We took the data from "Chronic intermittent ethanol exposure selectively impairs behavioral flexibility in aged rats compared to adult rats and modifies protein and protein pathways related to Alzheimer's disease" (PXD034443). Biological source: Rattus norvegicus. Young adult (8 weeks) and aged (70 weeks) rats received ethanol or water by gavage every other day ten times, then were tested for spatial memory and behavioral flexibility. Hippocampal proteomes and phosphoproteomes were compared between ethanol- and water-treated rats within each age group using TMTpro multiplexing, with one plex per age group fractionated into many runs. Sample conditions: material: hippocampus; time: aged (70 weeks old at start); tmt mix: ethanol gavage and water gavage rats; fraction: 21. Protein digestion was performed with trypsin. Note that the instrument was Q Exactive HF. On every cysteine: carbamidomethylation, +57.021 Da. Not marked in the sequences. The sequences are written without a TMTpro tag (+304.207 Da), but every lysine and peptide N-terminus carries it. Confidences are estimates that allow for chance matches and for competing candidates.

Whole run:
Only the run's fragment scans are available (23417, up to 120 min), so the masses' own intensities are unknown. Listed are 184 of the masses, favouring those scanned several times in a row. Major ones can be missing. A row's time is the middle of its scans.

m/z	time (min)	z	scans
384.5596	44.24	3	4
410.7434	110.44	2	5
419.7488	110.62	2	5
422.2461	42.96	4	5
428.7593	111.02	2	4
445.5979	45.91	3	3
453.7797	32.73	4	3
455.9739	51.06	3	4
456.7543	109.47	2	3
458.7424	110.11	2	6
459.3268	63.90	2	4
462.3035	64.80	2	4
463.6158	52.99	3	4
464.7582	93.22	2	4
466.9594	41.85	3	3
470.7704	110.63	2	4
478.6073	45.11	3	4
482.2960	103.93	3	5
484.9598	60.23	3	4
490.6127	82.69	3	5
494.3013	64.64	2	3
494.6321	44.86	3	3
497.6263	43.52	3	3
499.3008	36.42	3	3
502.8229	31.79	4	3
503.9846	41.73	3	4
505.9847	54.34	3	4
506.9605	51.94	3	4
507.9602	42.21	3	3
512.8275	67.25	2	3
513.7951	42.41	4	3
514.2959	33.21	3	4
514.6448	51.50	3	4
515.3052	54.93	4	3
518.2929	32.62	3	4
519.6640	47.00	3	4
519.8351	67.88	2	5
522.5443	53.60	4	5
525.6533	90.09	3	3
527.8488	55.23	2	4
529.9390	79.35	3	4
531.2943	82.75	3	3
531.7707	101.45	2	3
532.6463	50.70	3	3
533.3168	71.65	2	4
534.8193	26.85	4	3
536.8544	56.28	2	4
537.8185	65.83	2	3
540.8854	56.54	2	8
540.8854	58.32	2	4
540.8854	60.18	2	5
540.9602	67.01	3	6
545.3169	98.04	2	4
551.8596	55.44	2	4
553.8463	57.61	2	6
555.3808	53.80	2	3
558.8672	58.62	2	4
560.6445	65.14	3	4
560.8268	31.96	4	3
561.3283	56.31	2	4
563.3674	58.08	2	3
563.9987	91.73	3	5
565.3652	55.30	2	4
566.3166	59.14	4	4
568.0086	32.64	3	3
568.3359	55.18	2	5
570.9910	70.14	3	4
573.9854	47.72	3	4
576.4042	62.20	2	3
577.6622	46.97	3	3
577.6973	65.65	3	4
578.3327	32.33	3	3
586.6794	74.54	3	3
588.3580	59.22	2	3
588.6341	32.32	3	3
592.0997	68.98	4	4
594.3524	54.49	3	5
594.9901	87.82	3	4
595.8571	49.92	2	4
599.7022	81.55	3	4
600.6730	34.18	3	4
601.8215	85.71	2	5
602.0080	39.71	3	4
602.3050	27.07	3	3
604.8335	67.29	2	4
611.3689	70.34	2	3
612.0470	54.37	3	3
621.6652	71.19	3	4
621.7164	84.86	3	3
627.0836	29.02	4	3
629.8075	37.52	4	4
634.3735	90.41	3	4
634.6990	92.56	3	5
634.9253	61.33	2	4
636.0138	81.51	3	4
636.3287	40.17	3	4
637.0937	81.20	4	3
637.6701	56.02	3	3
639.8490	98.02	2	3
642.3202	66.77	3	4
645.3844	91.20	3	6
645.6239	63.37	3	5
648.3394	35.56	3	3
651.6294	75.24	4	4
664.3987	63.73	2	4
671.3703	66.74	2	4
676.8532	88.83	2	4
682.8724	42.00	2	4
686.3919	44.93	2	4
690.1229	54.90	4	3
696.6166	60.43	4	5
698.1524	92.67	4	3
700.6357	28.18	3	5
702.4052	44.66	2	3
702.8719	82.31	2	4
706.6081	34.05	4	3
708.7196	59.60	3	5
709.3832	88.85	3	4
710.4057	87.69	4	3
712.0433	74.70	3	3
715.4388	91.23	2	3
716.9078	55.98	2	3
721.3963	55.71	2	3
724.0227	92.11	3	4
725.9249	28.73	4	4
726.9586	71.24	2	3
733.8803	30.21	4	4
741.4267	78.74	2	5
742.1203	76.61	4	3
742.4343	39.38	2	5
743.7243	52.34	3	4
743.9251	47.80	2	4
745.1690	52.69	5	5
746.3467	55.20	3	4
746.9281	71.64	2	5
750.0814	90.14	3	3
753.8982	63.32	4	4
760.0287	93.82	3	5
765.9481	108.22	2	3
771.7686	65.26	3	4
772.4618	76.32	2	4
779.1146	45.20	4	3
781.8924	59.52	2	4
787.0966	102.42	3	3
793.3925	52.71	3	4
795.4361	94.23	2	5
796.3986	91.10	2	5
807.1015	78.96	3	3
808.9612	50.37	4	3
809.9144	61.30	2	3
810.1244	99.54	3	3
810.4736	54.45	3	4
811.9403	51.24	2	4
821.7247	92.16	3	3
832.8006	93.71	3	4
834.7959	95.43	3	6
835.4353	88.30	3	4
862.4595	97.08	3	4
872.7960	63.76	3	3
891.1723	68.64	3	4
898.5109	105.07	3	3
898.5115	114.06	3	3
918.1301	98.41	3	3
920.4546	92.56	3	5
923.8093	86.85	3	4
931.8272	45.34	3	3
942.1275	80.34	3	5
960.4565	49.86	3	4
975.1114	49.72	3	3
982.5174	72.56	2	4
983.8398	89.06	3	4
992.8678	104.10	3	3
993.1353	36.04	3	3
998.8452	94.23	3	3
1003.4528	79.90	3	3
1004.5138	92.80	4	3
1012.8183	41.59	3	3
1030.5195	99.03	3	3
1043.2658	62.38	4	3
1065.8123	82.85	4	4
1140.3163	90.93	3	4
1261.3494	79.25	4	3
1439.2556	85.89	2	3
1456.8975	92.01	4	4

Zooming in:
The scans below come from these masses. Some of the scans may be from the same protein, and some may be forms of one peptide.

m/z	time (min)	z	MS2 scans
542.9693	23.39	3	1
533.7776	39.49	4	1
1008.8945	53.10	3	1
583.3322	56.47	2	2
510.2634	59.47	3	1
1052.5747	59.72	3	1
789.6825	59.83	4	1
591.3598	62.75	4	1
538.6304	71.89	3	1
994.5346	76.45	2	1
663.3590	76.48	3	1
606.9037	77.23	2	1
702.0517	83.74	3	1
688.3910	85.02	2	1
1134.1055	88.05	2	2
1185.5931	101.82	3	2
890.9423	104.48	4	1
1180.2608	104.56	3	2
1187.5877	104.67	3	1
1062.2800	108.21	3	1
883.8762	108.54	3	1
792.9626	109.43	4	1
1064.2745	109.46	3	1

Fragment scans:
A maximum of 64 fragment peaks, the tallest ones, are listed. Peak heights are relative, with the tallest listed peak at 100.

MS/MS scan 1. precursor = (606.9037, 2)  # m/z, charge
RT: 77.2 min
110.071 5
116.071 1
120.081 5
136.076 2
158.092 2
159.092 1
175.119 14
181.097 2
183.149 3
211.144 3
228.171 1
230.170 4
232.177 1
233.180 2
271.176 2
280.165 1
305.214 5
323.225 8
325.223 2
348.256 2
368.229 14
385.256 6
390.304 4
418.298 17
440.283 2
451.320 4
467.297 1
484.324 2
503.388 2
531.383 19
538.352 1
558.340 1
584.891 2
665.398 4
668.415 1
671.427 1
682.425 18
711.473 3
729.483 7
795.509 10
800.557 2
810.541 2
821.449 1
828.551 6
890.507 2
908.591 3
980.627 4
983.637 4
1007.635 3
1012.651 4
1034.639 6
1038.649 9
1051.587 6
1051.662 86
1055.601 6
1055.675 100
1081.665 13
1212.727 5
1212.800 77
Candidate sequences: {"LIPTVPLR": "firm, 98%"}
Fragment assignments:
y1	175.119
y3	385.256
y4	484.324
y6	682.425
y7	795.509
b1	418.298
b2	531.383
b4	729.483
b5	828.551
y1-NH3	158.092
y2-NH3	271.176
y3-NH3	368.229
y4-NH3	467.297
y6-NH3	665.398
b4-H2O	711.473
b5-H2O	810.541
a1	390.304
a2	503.388
a5	800.557
precursor	1212.800
cleaved tag	305.214

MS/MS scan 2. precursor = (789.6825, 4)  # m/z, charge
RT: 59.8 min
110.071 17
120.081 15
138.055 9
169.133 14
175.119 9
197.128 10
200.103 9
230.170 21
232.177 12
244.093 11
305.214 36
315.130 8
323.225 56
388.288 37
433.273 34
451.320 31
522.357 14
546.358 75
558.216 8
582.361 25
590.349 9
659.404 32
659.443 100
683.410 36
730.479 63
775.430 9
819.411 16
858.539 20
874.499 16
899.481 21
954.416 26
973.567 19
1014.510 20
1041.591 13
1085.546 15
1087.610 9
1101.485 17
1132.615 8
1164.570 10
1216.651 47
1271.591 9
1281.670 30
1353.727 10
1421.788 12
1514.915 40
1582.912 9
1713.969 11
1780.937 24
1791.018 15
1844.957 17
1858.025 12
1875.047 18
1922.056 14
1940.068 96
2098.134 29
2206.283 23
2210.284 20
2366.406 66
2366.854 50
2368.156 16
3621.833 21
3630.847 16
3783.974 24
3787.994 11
Candidate sequences: {"QLIAQDNEPEKPVADSETKM": "firm, 99%"}
Fragment assignments:
y2	582.361
y3	683.410
y5	899.481
y6	1014.510
y7	1085.546
y9	1281.670
y10	1713.969
y12	1940.068
b1	433.273
b2	546.358
b3	659.443
b4	730.479
b5	858.539
b6	973.567
b7	1087.610
b8	1216.651
b11	1875.047
y12-H2O	1922.056
b11-NH3	1858.025
internal-PV-CO	169.133
internal-PV	197.128
internal-AQ	200.103
internal-QD	244.093
internal-AQD	315.130
internal-PEK	659.404
cleaved tag	305.214

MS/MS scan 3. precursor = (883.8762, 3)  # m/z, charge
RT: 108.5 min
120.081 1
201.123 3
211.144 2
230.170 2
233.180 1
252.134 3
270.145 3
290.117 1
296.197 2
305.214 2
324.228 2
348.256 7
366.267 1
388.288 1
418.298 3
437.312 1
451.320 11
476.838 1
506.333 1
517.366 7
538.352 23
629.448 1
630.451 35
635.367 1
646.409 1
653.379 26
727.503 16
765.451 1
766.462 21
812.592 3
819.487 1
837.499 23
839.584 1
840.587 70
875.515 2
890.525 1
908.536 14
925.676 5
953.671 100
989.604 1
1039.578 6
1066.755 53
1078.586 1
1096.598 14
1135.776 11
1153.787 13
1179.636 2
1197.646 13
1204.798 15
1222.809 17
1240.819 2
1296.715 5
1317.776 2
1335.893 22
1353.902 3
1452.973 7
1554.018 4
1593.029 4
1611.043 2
Candidate sequences: {"LVLPLIISSLVTGMAALDSK": "firm, 99%"}
Fragment assignments:
y1	451.320
y2	538.352
y3	653.379
y4	766.462
y5	837.499
y6	908.536
y7	1039.578
y8	1096.598
y9	1197.646
y10	1296.715
b1	418.298
b2	517.366
b3	630.451
b4	727.503
b5	840.587
b6	953.671
b7	1066.755
b8	1153.787
b9	1240.819
b10	1353.902
b11	1452.973
b12	1554.018
b13	1611.043
y3-H2O	635.367
y5-H2O	819.487
y6-H2O	890.525
y8-H2O	1078.586
y9-H2O	1179.636
b8-H2O	1135.776
b9-H2O	1222.809
b10-H2O	1335.893
b13-H2O	1593.029
a5	812.592
a6	925.676
internal-IS	201.123
internal-LP	211.144
internal-TGM	290.117
internal-LPL	324.228
internal-LPLI	437.312
cleaved tag	305.214

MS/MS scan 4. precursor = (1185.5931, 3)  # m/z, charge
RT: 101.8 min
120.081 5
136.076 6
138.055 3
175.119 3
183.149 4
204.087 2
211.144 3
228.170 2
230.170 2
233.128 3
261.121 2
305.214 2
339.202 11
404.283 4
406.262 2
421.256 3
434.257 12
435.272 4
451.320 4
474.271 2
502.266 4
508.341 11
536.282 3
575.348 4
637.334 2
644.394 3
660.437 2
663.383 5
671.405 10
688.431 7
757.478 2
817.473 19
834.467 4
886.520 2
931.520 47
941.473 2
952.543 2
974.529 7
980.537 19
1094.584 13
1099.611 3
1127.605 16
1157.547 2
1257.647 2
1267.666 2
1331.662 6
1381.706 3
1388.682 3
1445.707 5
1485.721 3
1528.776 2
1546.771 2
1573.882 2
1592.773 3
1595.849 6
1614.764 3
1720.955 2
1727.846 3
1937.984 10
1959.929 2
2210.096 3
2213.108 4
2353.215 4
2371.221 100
Candidate sequences: {"VGNIEYFGM(+15.99)GGFYGFPLQYYPYYGK": "firm, 99%"}
Fragment assignments:
y1	451.320
y2	508.341
y3	671.405
y4	834.467
y5	931.520
y6	1094.584
y7	1257.647
y10	1595.849
b1	404.283
b3	575.348
b4	688.431
b5	817.473
b6	980.537
b7	1127.605
b9	1331.662
b10	1388.682
b11	1445.707
b12	1592.773
b15	1959.929
b9-CH4SO	1267.666
b11-CH4SO	1381.706
b12-CH4SO	1528.776
a4	660.437
a6	952.543
a7	1099.611
internal-PL-CO	183.149
internal-PL	211.144
internal-YP-CO	233.128
internal-YP	261.121
internal-PLQ	339.202
internal-PLQY	502.266
Imm-F	120.081
Imm-Y	136.076
cleaved tag	305.214

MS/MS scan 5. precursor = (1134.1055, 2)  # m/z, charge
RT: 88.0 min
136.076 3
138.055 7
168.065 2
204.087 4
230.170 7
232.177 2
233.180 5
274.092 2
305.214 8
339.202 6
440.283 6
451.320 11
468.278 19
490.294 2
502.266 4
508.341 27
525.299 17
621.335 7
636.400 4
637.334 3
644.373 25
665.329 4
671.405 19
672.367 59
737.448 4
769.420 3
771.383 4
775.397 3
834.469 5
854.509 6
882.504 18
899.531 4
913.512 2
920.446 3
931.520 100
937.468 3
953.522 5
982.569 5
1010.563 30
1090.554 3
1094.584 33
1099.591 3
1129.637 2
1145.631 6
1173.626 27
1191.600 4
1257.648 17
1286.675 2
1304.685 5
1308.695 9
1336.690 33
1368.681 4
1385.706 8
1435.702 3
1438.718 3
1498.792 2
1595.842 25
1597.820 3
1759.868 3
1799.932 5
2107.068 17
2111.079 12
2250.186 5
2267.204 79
Compared with scan 4, the neutral mass is about 1287.56 Da lighter. Shared peaks include scan 4's y1, y2, y3, y4, y5, y6, y7 and y10. Moved by the same mass: that scan's b15 to 672.367 (b3 here).
Candidate sequences: {"YGFPLQYYPYYGK": "firm, 99%"}
Fragment assignments:
y1	451.320
y2	508.341
y3	671.405
y4	834.469
y5	931.520
y6	1094.584
y7	1257.648
y8	1385.706
y9	1498.792
y10	1595.842
y12	1799.932
b1	468.278
b2	525.299
b3	672.367
b4	769.420
b5	882.504
b6	1010.563
b7	1173.626
b8	1336.690
b11	1759.868
y8-NH3	1368.681
a1	440.283
a3	644.373
a5	854.509
a6	982.569
a7	1145.631
a8	1308.695
precursor	2267.204
internal-PLQ	339.202
internal-PLQY	502.266
internal-PLQYY	665.329
Imm-Y	136.076
cleaved tag	305.214

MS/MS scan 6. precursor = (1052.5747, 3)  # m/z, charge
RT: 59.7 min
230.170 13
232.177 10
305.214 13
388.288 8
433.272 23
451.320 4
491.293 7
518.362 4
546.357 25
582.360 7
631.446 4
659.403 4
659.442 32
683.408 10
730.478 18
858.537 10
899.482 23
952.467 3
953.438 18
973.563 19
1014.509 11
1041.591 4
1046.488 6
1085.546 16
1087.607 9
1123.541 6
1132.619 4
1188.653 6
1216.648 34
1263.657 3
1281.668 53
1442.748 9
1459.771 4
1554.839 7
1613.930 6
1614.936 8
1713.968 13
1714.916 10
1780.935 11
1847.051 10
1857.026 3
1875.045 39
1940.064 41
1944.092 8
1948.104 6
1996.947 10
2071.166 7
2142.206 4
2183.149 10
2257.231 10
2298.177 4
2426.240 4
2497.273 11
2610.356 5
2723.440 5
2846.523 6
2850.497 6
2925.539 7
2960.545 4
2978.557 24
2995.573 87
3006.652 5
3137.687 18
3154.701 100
The same neutral mass as scan 2, in a different charge state and at about the same time. Shared peaks include that scan's y2, y3, y5, y6, y7, y9, y10 and y12.
Candidate sequences: {"QLIAQDNEPEKPVADSETKM": "firm, 99%"}
Fragment assignments:
y2	582.360
y3	683.408
y5	899.482
y6	1014.509
y7	1085.546
y9	1281.668
y10	1713.968
y12	1940.064
y14	2183.149
y15	2298.177
y16	2426.240
y17	2497.273
y18	2610.356
y19	2723.440
b1	433.272
b2	546.357
b3	659.442
b4	730.478
b5	858.537
b6	973.563
b7	1087.607
b8	1216.648
b10	1442.748
b11	1875.045
b13	2071.166
b14	2142.206
b15	2257.231
b19	3006.652
y9-H2O	1263.657
b11-H2O	1857.026
a2	518.362
a3	631.446
a8	1188.653
a11	1847.051
internal-PEK	659.403
cleaved tag	305.214

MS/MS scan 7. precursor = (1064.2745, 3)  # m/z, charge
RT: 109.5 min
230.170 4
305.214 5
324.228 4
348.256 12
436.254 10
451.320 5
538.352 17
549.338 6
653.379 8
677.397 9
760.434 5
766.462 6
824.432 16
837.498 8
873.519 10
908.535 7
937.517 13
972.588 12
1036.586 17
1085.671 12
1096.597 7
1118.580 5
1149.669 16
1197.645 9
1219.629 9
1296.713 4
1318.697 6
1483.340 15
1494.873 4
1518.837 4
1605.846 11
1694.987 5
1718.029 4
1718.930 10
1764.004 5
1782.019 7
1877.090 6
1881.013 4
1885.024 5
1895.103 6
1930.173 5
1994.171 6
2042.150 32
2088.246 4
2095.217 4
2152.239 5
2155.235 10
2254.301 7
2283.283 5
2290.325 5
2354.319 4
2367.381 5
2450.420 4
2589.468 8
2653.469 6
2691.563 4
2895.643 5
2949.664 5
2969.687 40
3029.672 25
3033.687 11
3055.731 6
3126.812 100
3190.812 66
Candidate sequences: no peptide assigned

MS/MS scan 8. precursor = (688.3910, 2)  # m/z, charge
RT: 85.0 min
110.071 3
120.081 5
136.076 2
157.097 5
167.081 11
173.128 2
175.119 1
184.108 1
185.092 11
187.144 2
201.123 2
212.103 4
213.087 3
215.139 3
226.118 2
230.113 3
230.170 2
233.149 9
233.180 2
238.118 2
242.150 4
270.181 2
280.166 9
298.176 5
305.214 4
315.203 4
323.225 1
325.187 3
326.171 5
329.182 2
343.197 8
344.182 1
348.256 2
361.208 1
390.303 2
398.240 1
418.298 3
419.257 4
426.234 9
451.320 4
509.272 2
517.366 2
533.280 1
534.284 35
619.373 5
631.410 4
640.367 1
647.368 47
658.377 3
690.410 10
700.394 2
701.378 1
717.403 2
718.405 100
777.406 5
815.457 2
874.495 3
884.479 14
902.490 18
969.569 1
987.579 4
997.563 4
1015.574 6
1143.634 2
Candidate sequences: {"NDLAPSLQTL": "firm, 99%"}
Fragment assignments:
y2	233.149
y3	361.208
y6	658.377
b1	419.257
b2	534.284
b3	647.368
b4	718.405
b5	815.457
b6	902.490
b7	1015.574
b8	1143.634
y2-H2O	215.139
y3-H2O	343.197
y3-NH3	344.182
y6-H2O	640.367
b4-H2O	700.394
b4-NH3	701.378
b6-H2O	884.479
b7-H2O	997.563
a3	619.373
a4	690.410
a6	874.495
a7	987.579
internal-PS-CO	157.097
internal-PS-H2O	167.081
internal-SL-CO	173.128
internal-PS	185.092
internal-SL	201.123
internal-QT-H2O	212.103
internal-QT	230.113
internal-LQ	242.150
internal-PSL-H2O	280.166
internal-PSL	298.176
internal-SLQ	329.182
internal-PSLQ	426.234
cleaved tag	305.214

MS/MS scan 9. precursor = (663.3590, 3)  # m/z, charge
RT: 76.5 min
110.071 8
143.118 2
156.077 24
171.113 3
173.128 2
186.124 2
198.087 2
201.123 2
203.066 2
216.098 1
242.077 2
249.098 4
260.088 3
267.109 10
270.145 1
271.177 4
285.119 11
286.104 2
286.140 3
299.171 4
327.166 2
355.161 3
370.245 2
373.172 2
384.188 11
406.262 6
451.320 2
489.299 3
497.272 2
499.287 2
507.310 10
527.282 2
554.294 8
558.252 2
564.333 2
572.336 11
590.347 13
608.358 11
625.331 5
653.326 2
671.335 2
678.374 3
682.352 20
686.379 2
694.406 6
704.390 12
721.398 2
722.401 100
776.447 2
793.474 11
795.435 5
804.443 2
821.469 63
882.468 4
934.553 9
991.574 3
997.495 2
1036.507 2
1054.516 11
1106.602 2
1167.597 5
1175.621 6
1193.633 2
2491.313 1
Candidate sequences: {"TTTNVLGDSLGAGIVEH": "firm, 99%"}
Fragment assignments:
y1	156.077
y2	285.119
y3	384.188
y4	497.272
y5	554.294
y6	625.331
y7	682.352
y8	795.435
y9	882.468
y10	997.495
y11	1054.516
y12	1167.597
b1	406.262
b2	507.310
b3	608.358
b4	722.401
b5	821.469
b6	934.553
b7	991.574
b8	1106.602
b9	1193.633
y2-H2O	267.109
y11-H2O	1036.507
b2-H2O	489.299
b3-H2O	590.347
b4-H2O	704.390
b5-NH3	804.443
b9-H2O	1175.621
a4	694.406
a5	793.474
internal-LG-CO	143.118
internal-LG	171.113
internal-SL-CO	173.128
internal-TN-H2O	198.087
internal-SL	201.123
internal-DS	203.066
internal-TN	216.098
internal-GDS-H2O	242.077
internal-GDS	260.088
internal-LGD	286.140
internal-LGAG	299.171
internal-LGDS	373.172
Imm-H	110.071

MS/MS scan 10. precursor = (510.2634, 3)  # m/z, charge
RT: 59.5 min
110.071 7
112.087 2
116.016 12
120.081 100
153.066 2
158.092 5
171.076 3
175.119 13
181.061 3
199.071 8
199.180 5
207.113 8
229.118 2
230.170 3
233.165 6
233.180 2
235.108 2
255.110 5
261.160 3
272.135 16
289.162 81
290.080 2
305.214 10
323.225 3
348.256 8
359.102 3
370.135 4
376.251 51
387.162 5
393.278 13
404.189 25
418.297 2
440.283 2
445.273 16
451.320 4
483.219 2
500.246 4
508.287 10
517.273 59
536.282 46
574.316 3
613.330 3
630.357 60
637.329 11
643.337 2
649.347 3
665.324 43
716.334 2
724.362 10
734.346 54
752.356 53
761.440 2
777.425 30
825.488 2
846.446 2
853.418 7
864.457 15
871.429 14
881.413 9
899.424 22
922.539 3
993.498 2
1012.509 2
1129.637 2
Candidate sequences: {"ACESFLLDNR": "firm, 99%"}
Fragment assignments:
y1	175.119
y2	289.162
y3	404.189
y4	517.273
y5	630.357
y6	777.425
y7	864.457
y8	993.498
b1	376.251
b2	536.282
b3	665.324
b4	752.356
b5	899.424
b6	1012.509
y1-NH3	158.092
y2-NH3	272.135
y3-NH3	387.162
y4-NH3	500.246
y5-NH3	613.330
y7-H2O	846.446
b4-H2O	734.346
b5-H2O	881.413
a1	348.256
a2	508.287
a3	637.329
a4	724.362
a5	871.429
internal-SF-CO	207.113
internal-LD	229.118
internal-FL-CO	233.165
internal-SF	235.108
internal-FL	261.160
internal-CE	290.080
Imm-R-NH3	112.087
Imm-F	120.081
cleaved tag	305.214

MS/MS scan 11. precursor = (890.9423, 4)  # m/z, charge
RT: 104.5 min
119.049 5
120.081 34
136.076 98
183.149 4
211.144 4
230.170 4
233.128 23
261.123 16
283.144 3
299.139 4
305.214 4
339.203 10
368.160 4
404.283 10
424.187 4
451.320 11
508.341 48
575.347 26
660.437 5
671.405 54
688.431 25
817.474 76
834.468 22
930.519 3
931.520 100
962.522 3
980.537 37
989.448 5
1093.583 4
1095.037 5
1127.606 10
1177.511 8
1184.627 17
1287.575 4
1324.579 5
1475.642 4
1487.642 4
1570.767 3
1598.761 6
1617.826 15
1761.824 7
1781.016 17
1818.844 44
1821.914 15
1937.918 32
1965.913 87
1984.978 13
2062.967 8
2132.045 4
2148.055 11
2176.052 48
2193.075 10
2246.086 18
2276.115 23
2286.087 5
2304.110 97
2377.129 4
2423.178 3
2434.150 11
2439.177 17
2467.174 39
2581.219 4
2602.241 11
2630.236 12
Candidate sequences: no peptide assigned

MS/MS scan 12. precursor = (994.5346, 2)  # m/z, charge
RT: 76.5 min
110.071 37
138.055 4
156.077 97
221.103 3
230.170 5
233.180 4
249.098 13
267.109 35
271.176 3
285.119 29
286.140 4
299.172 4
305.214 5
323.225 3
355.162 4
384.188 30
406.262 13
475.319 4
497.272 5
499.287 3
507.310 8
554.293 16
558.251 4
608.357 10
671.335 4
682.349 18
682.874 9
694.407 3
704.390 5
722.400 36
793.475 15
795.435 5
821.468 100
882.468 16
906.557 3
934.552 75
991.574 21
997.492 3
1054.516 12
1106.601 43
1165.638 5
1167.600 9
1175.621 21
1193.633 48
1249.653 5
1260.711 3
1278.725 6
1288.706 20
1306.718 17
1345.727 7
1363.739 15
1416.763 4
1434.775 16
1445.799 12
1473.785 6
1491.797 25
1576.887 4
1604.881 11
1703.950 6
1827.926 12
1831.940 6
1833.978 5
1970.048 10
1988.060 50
Same neutral mass as scan 9, in a different charge state and at about the same time. Shared peaks include that scan's y4, y5, y7, y8, y9, y10, y11 and y12.
Candidate sequences: {"TTTNVLGDSLGAGIVEH": "firm, 99%"}
Fragment assignments:
y1	156.077
y2	285.119
y3	384.188
y4	497.272
y5	554.293
y7	682.349
y8	795.435
y9	882.468
y10	997.492
y11	1054.516
y12	1167.600
b1	406.262
b2	507.310
b3	608.357
b4	722.400
b5	821.468
b6	934.552
b7	991.574
b8	1106.601
b9	1193.633
b10	1306.718
b11	1363.739
b12	1434.775
b13	1491.797
b14	1604.881
b15	1703.950
y2-H2O	267.109
b4-H2O	704.390
b9-H2O	1175.621
b10-H2O	1288.706
b11-H2O	1345.727
b12-H2O	1416.763
b13-H2O	1473.785
a4	694.407
a5	793.475
a6	906.557
a9	1165.638
a10	1278.725
a14	1576.887
precursor	1988.060
internal-LGD	286.140
internal-LGAG	299.172
Imm-H	110.071
cleaved tag	305.214

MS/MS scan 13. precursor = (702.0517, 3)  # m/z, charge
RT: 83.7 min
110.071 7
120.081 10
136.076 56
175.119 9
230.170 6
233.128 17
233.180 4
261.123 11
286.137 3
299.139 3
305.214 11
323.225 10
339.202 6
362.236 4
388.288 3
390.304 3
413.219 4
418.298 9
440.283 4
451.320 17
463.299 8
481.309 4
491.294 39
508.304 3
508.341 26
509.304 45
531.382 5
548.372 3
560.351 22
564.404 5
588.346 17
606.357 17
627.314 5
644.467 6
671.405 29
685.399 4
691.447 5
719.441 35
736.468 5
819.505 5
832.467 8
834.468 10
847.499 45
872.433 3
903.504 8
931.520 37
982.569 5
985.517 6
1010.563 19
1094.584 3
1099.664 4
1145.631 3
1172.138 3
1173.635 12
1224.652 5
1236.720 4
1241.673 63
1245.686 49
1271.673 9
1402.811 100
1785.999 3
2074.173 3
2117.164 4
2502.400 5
Compared with scan 5, this peptide measures about 163.06 Da lighter. Shared peaks include scan 5's y1, y2, y3, y4, y5 and y6. Moved by the same mass: that scan's b2 to 362.236 (b1 here), b3 to 509.304 (b2 here), b4 to 606.357 (b3 here), b5 to 719.441 (b4 here), b6 to 847.499 (b5 here).
Candidate sequences: {"GFPLQYYPYYGK": "firm, 99%"}
Fragment assignments:
y1	451.320
y2	508.341
y3	671.405
y4	834.468
y5	931.520
y6	1094.584
b1	362.236
b2	509.304
b3	606.357
b4	719.441
b5	847.499
b6	1010.563
b7	1173.635
b2-H2O	491.294
b3-H2O	588.346
a2	481.309
a4	691.447
a5	819.505
a6	982.569
a7	1145.631
internal-YP-CO	233.128
internal-YP	261.123
internal-PLQ	339.202
Imm-F	120.081
Imm-Y	136.076
cleaved tag	305.214

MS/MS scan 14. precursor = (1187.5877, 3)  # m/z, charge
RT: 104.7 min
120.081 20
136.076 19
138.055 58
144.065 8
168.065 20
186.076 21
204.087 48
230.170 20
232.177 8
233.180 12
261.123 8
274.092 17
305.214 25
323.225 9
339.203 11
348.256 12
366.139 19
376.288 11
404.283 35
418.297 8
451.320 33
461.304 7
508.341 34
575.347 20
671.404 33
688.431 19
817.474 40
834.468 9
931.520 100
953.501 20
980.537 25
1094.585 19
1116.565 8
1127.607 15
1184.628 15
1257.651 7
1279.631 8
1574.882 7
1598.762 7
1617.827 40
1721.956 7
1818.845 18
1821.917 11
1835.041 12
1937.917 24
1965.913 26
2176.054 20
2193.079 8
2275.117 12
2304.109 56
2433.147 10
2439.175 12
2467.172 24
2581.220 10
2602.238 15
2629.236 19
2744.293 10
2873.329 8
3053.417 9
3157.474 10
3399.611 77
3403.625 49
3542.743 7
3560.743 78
Candidate sequences: unassigned

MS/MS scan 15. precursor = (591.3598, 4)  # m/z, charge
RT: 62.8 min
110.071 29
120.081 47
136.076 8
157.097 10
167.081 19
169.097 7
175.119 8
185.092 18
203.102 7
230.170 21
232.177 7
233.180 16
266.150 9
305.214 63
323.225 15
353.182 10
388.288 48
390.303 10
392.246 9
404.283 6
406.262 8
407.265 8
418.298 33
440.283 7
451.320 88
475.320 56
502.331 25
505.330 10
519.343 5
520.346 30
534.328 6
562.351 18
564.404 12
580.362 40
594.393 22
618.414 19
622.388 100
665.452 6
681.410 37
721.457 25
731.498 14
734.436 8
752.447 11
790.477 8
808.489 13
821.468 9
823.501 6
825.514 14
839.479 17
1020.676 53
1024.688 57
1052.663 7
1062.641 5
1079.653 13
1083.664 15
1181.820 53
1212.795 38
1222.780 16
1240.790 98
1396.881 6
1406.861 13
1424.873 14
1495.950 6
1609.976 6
Candidate sequences: {"LGFVSKPSVSATEK": "firm, 99%"}
Fragment assignments:
y1	451.320
y2	580.362
y3	681.410
y4	752.447
y5	839.479
b1	418.298
b2	475.320
b3	622.388
b4	721.457
b5	808.489
b6	1240.790
b8	1424.873
y2-H2O	562.351
y4-H2O	734.436
y5-H2O	821.468
b5-H2O	790.477
b6-H2O	1222.780
b8-H2O	1406.861
a1	390.303
a3	594.393
a6	1212.795
a8	1396.881
internal-PS-CO	157.097
internal-PS-H2O	167.081
internal-PS	185.092
Imm-F	120.081
cleaved tag	305.214

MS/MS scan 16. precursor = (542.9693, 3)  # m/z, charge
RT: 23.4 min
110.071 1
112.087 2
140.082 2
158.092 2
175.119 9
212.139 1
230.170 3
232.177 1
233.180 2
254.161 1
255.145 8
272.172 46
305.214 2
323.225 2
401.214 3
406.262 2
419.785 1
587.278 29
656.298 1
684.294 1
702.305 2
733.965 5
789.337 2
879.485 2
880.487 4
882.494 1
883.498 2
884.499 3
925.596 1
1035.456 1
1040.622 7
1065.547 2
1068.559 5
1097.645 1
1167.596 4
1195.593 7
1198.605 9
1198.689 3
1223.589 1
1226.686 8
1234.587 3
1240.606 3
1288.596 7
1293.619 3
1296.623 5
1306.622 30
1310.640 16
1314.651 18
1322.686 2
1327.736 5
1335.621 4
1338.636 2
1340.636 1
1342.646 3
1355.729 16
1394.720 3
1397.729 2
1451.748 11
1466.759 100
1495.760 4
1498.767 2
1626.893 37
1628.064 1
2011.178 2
Candidate sequences: {"TKSN(+0.98)GEEPR": "firm, 99%"}
Fragment assignments:
y1	175.119
y2	272.172
y3	401.214
y5	587.278
y6	702.305
y7	789.337
b1	406.262
b2++	419.785
b3	925.596
b4	1040.622
b5	1097.645
b6	1226.686
b7	1355.729
y1-NH3	158.092
y2-H2O	254.161
y2-NH3	255.145
y6-H2O	684.294
a6	1198.689
a7	1327.736
precursor	1626.893
Imm-R-NH3	112.087
cleaved tag	305.214

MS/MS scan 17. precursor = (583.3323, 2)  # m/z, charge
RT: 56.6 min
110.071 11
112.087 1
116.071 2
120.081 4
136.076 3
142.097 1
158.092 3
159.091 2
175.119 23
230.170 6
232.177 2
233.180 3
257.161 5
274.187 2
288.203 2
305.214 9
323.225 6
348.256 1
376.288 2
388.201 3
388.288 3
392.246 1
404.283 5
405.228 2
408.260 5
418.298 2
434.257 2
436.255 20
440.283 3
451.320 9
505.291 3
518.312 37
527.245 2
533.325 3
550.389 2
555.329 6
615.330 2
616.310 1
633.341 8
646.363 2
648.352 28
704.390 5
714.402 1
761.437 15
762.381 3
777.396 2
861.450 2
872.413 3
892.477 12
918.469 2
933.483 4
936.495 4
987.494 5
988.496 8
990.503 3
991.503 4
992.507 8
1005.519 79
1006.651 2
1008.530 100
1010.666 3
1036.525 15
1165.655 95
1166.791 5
Candidate sequences: {"VEDIMVR": "firm, 99%"}
Fragment assignments:
y1	175.119
y2	274.187
y3	405.228
y4	518.312
y5	633.341
y6	762.381
b1	404.283
b2	533.325
b3	648.352
b4	761.437
b5	892.477
y1-NH3	158.092
y2-NH3	257.161
y3-NH3	388.201
y5-H2O	615.330
y5-NH3	616.310
a1	376.288
precursor	1165.655
Imm-R-NH3	112.087
cleaved tag	305.214

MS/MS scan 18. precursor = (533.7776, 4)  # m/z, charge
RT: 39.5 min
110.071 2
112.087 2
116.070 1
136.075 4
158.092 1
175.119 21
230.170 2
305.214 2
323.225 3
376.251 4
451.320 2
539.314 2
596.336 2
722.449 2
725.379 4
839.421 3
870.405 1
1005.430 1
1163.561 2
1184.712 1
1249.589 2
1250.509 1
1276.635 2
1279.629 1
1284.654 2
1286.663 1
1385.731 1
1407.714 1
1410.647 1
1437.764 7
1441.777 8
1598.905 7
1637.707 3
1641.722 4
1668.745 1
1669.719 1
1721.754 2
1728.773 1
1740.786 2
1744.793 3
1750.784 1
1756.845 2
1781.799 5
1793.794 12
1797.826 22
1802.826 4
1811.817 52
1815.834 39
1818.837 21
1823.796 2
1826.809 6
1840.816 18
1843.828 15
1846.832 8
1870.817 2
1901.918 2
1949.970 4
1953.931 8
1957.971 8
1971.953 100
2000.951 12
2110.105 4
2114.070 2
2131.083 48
Candidate sequences: no confident match

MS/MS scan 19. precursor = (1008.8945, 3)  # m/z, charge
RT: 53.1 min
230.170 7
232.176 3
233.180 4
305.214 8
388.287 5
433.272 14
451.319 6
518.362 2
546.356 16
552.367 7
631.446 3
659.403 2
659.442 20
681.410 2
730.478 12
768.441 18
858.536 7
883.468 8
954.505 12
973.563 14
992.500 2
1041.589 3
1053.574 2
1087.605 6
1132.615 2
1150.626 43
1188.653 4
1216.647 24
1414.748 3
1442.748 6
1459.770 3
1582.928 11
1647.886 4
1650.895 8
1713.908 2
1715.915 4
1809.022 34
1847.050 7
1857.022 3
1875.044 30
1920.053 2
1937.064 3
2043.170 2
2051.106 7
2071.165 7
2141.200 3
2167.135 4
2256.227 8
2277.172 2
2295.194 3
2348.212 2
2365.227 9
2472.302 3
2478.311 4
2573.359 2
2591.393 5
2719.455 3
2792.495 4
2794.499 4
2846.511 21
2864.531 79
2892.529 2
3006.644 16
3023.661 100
Against scan 2, the neutral mass is about 131.04 Da lighter. Shared peaks include scan 2's b2, b3, b4, b5, b6, b7, b8 and b11. Moved by the same mass: that scan's y2 to 451.319 (y1 here), y3 to 552.367 (y2 here), y5 to 768.441 (y4 here), y6 to 883.468 (y5 here), y7 to 954.505 (y6 here).
Candidate sequences: {"QLIAQDNEPEKPVADSETK": "firm, 99%"}
Fragment assignments:
y1	451.319
y2	552.367
y3	681.410
y4	768.441
y5	883.468
y6	954.505
y7	1053.574
y8	1150.626
y9	1582.928
y11	1809.022
y14	2167.135
y15	2295.194
b1	433.272
b2	546.356
b3	659.442
b4	730.478
b5	858.536
b6	973.563
b7	1087.605
b8	1216.647
b10	1442.748
b11	1875.044
b13	2071.165
y8-H2O	1132.615
y12-H2O	1920.053
y15-H2O	2277.172
y16-H2O	2348.212
b11-H2O	1857.022
a2	518.362
a3	631.446
a8	1188.653
a10	1414.748
a11	1847.050
a13	2043.170
internal-PEK	659.403
cleaved tag	305.214

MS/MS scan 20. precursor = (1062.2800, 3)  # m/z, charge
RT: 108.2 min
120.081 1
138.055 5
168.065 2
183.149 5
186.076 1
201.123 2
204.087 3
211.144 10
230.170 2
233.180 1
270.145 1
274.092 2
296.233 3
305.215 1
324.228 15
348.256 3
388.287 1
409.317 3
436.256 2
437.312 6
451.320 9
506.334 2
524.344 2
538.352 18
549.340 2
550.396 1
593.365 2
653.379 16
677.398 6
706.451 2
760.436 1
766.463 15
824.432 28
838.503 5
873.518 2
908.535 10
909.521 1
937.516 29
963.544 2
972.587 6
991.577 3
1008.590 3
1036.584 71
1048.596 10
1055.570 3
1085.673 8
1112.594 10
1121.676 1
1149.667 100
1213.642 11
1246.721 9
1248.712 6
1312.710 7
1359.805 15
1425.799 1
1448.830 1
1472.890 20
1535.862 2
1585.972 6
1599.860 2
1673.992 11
Compared with scan 3, the neutral mass is about 535.21 Da heavier. Shared peaks include that scan's y1, y2, y3, y4 and y6.
Candidate sequences: {"MLQM(+15.99)LVLPLIISSLVTGM(+15.99)AALDSK": "firm, 99%"}
Fragment assignments:
y1	451.320
y2	538.352
y3	653.379
y4	766.463
y6	908.535
y7	1055.570
y8	1112.594
y9	1213.642
y10	1312.710
y11	1425.799
y13	1599.860
b1	436.256
b2	549.340
b3	677.398
b4	824.432
b5	937.516
b6	1036.584
b7	1149.667
b8	1246.721
b9	1359.805
b10	1472.890
b11	1585.972
y7-CH4SO	991.577
y8-CH4SO	1048.596
y10-CH4SO	1248.712
y12-CH4SO	1448.830
y13-CH4SO	1535.862
b4-CH4SO	760.436
b5-CH4SO	873.518
b6-CH4SO	972.587
b7-CH4SO	1085.673
a5	909.521
a6	1008.590
a7	1121.676
internal-LP-CO	183.149
internal-IS	201.123
internal-LP	211.144
internal-LPL	324.228
internal-LPLI	437.312
internal-PLIIS	524.344
cleaved tag	305.215

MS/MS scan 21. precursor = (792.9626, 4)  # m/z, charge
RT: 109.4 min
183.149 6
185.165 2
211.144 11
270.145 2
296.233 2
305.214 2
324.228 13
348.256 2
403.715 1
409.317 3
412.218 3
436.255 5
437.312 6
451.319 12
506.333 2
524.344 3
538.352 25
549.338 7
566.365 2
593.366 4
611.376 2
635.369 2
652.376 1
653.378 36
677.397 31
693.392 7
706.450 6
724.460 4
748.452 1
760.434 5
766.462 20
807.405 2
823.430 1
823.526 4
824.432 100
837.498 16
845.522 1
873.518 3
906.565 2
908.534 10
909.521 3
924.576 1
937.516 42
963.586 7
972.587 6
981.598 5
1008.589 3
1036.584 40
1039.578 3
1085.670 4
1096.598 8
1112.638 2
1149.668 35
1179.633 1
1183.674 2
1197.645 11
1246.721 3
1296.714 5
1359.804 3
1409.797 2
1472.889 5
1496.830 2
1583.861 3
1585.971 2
Relative to scan 20, the neutral mass is about 16.00 Da lighter. Recurring here: scan 20's b9, b10, b11, y1, y2, y3, y4 and y6. Moved by the same mass: scan 20's y7 to 1039.578, y8 to 1096.598, y9 to 1197.645, y10 to 1296.714, y11 to 1409.797.
Candidate sequences: {"MLQM(+15.99)LVLPLIISSLVTGMAALDSK": "firm, 99%"}
Fragment assignments:
y1	451.319
y2	538.352
y3	653.378
y4	766.462
y5	837.498
y6	908.534
y7	1039.578
y8	1096.598
y9	1197.645
y10	1296.714
y11	1409.797
y12	1496.830
y13	1583.861
b1	436.255
b2	549.338
b3	677.397
b4	824.432
b5	937.516
b6	1036.584
b7	1149.668
b8	1246.721
b9	1359.804
b10	1472.889
b11	1585.971
y3-H2O	635.369
y4-H2O	748.452
y9-H2O	1179.633
b4-CH4SO	760.434
b4-NH3	807.405
b5-CH4SO	873.518
b6-CH4SO	972.587
b7-CH4SO	1085.670
a5	909.521
a6	1008.589
internal-LP-CO	183.149
internal-LP	211.144
internal-LPL	324.228
internal-LPLI	437.312
internal-PLIIS	524.344
internal-PLIISS	611.376
cleaved tag	305.214

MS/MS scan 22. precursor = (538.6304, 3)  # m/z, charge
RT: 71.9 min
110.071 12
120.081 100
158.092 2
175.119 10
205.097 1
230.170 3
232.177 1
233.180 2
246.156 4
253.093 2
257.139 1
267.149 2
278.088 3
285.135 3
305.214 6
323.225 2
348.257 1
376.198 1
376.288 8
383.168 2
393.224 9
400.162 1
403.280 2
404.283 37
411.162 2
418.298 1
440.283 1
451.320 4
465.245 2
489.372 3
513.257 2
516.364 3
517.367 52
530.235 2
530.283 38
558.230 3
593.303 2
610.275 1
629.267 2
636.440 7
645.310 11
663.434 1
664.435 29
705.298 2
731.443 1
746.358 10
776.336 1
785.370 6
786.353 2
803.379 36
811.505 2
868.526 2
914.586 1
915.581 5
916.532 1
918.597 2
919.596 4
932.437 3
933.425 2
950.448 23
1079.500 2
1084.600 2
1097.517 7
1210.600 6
Candidate sequences: {"VLFFGTDHFAR": "firm, 99%"}
Fragment assignments:
y1	175.119
y2	246.156
y3	393.224
y4	530.283
y5	645.310
y6	746.358
y7	803.379
y8	950.448
y9	1097.517
y10	1210.600
b1	404.283
b2	517.367
b3	664.435
b4	811.505
b5	868.526
b7	1084.600
y1-NH3	158.092
y3-NH3	376.198
y4-NH3	513.257
y7-H2O	785.370
y7-NH3	786.353
y8-H2O	932.437
y8-NH3	933.425
y9-H2O	1079.500
a1	376.288
a2	489.372
a3	636.440
internal-FG	205.097
internal-DH	253.093
internal-HF-CO	257.139
internal-HF	285.135
internal-DHF	400.162
internal-GTDH	411.162
Imm-H	110.071
Imm-F	120.081
cleaved tag	305.214

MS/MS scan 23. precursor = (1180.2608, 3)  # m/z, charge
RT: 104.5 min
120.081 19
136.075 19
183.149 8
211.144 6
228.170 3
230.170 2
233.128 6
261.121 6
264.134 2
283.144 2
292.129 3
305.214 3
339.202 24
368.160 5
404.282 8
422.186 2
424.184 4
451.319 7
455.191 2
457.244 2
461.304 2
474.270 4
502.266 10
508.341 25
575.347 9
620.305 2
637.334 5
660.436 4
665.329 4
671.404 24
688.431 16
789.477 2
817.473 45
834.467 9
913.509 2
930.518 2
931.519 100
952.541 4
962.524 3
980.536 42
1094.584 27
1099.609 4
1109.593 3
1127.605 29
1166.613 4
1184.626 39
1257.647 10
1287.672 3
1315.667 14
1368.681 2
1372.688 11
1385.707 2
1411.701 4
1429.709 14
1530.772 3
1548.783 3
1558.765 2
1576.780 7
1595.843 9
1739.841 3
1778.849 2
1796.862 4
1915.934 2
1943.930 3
Relative to scan 4, this peptide measures about 16.00 Da lighter. Shared peaks include scan 4's y1, y2, y3, y4, y5, y6, y7 and y10. Shifted by that mass: scan 4's b9 to 1315.667, b10 to 1372.688, b11 to 1429.709, b12 to 1576.780, b15 to 1943.930.
Candidate sequences: {"VGNIEYFGMGGFYGFPLQYYPYYGK": "firm, 99%"}
Fragment assignments:
y1	451.319
y2	508.341
y3	671.404
y4	834.467
y5	931.519
y6	1094.584
y7	1257.647
y8	1385.707
y10	1595.843
b1	404.282
b2	461.304
b3	575.347
b4	688.431
b5	817.473
b6	980.536
b7	1127.605
b8	1184.626
b9	1315.667
b10	1372.688
b11	1429.709
b12	1576.780
b13	1739.841
b14	1796.862
b15	1943.930
y8-NH3	1368.681
b6-H2O	962.524
b7-H2O	1109.593
b8-H2O	1166.613
b11-H2O	1411.701
b12-H2O	1558.765
b14-H2O	1778.849
a4	660.436
a5	789.477
a6	952.541
a7	1099.609
a9	1287.672
a12	1548.783
a15	1915.934
internal-PL-CO	183.149
internal-PL	211.144
internal-YP-CO	233.128
internal-YP	261.121
internal-QY-CO	264.134
internal-QY	292.129
internal-PLQ	339.202
internal-YFG	368.160
internal-YYP	424.184
internal-QYY	455.191
internal-PLQY	502.266
internal-PLQYY	665.329
Imm-F	120.081
Imm-Y	136.075
cleaved tag	305.214

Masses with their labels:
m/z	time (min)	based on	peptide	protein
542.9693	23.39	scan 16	TKSN(+0.98)GEEPR	Slc1a3
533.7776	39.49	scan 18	unlabelled	-
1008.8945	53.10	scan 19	QLIAQDNEPEKPVADSETK	Slc1a3
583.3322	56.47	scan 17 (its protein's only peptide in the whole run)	VEDIMVR	Clcn2 (or a close relative) (rests on one peptide)
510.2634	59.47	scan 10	ACESFLLDNR	Acot11
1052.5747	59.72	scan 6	QLIAQDNEPEKPVADSETKM	Slc1a3
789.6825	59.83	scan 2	QLIAQDNEPEKPVADSETKM	Slc1a3
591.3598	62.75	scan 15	LGFVSKPSVSATEK	Rbm26
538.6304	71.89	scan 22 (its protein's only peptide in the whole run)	VLFFGTDHFAR	Mtfmt (rests on one peptide)
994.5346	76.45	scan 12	TTTNVLGDSLGAGIVEH	Slc1a3
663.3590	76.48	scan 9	TTTNVLGDSLGAGIVEH	Slc1a3
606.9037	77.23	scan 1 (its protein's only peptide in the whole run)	LIPTVPLR	Mettl16 (rests on one peptide)
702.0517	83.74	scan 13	GFPLQYYPYYGK	Atp1b1
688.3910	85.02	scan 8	NDLAPSLQTL	Acot11
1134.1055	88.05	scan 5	YGFPLQYYPYYGK	Atp1b1
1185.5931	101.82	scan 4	VGNIEYFGM(+15.99)GGFYGFPLQYYPYYGK	Atp1b1
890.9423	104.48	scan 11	unlabelled	-
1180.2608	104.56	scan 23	VGNIEYFGMGGFYGFPLQYYPYYGK	Atp1b1
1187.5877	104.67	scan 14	unlabelled	-
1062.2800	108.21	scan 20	MLQM(+15.99)LVLPLIISSLVTGM(+15.99)AALDSK	Slc1a3
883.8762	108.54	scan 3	LVLPLIISSLVTGMAALDSK	Slc1a3
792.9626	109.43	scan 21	MLQM(+15.99)LVLPLIISSLVTGMAALDSK	Slc1a3
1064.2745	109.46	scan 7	unlabelled	-

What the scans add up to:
- Scans 2, 3, 6, 9, 12, 16, 19, 20 and 21: 6 peptides of Excitatory amino acid transporter 1 (Slc1a3, P24942). These scans cover residues 2-10, 91-114, 480-496 and 524-543 of its 543 residues.
- Scans 4, 5, 13 and 23: 3 peptides of Sodium/potassium-transporting ATPase subunit beta-1 (Atp1b1, P07340). These scans cover residues 225-249 of its 304 residues.
- Scans 8 and 10: 2 peptides of Acyl-coenzyme A thioesterase 11 (Acot11, F1LX28). These scans cover residues 575-594 of its 594 residues.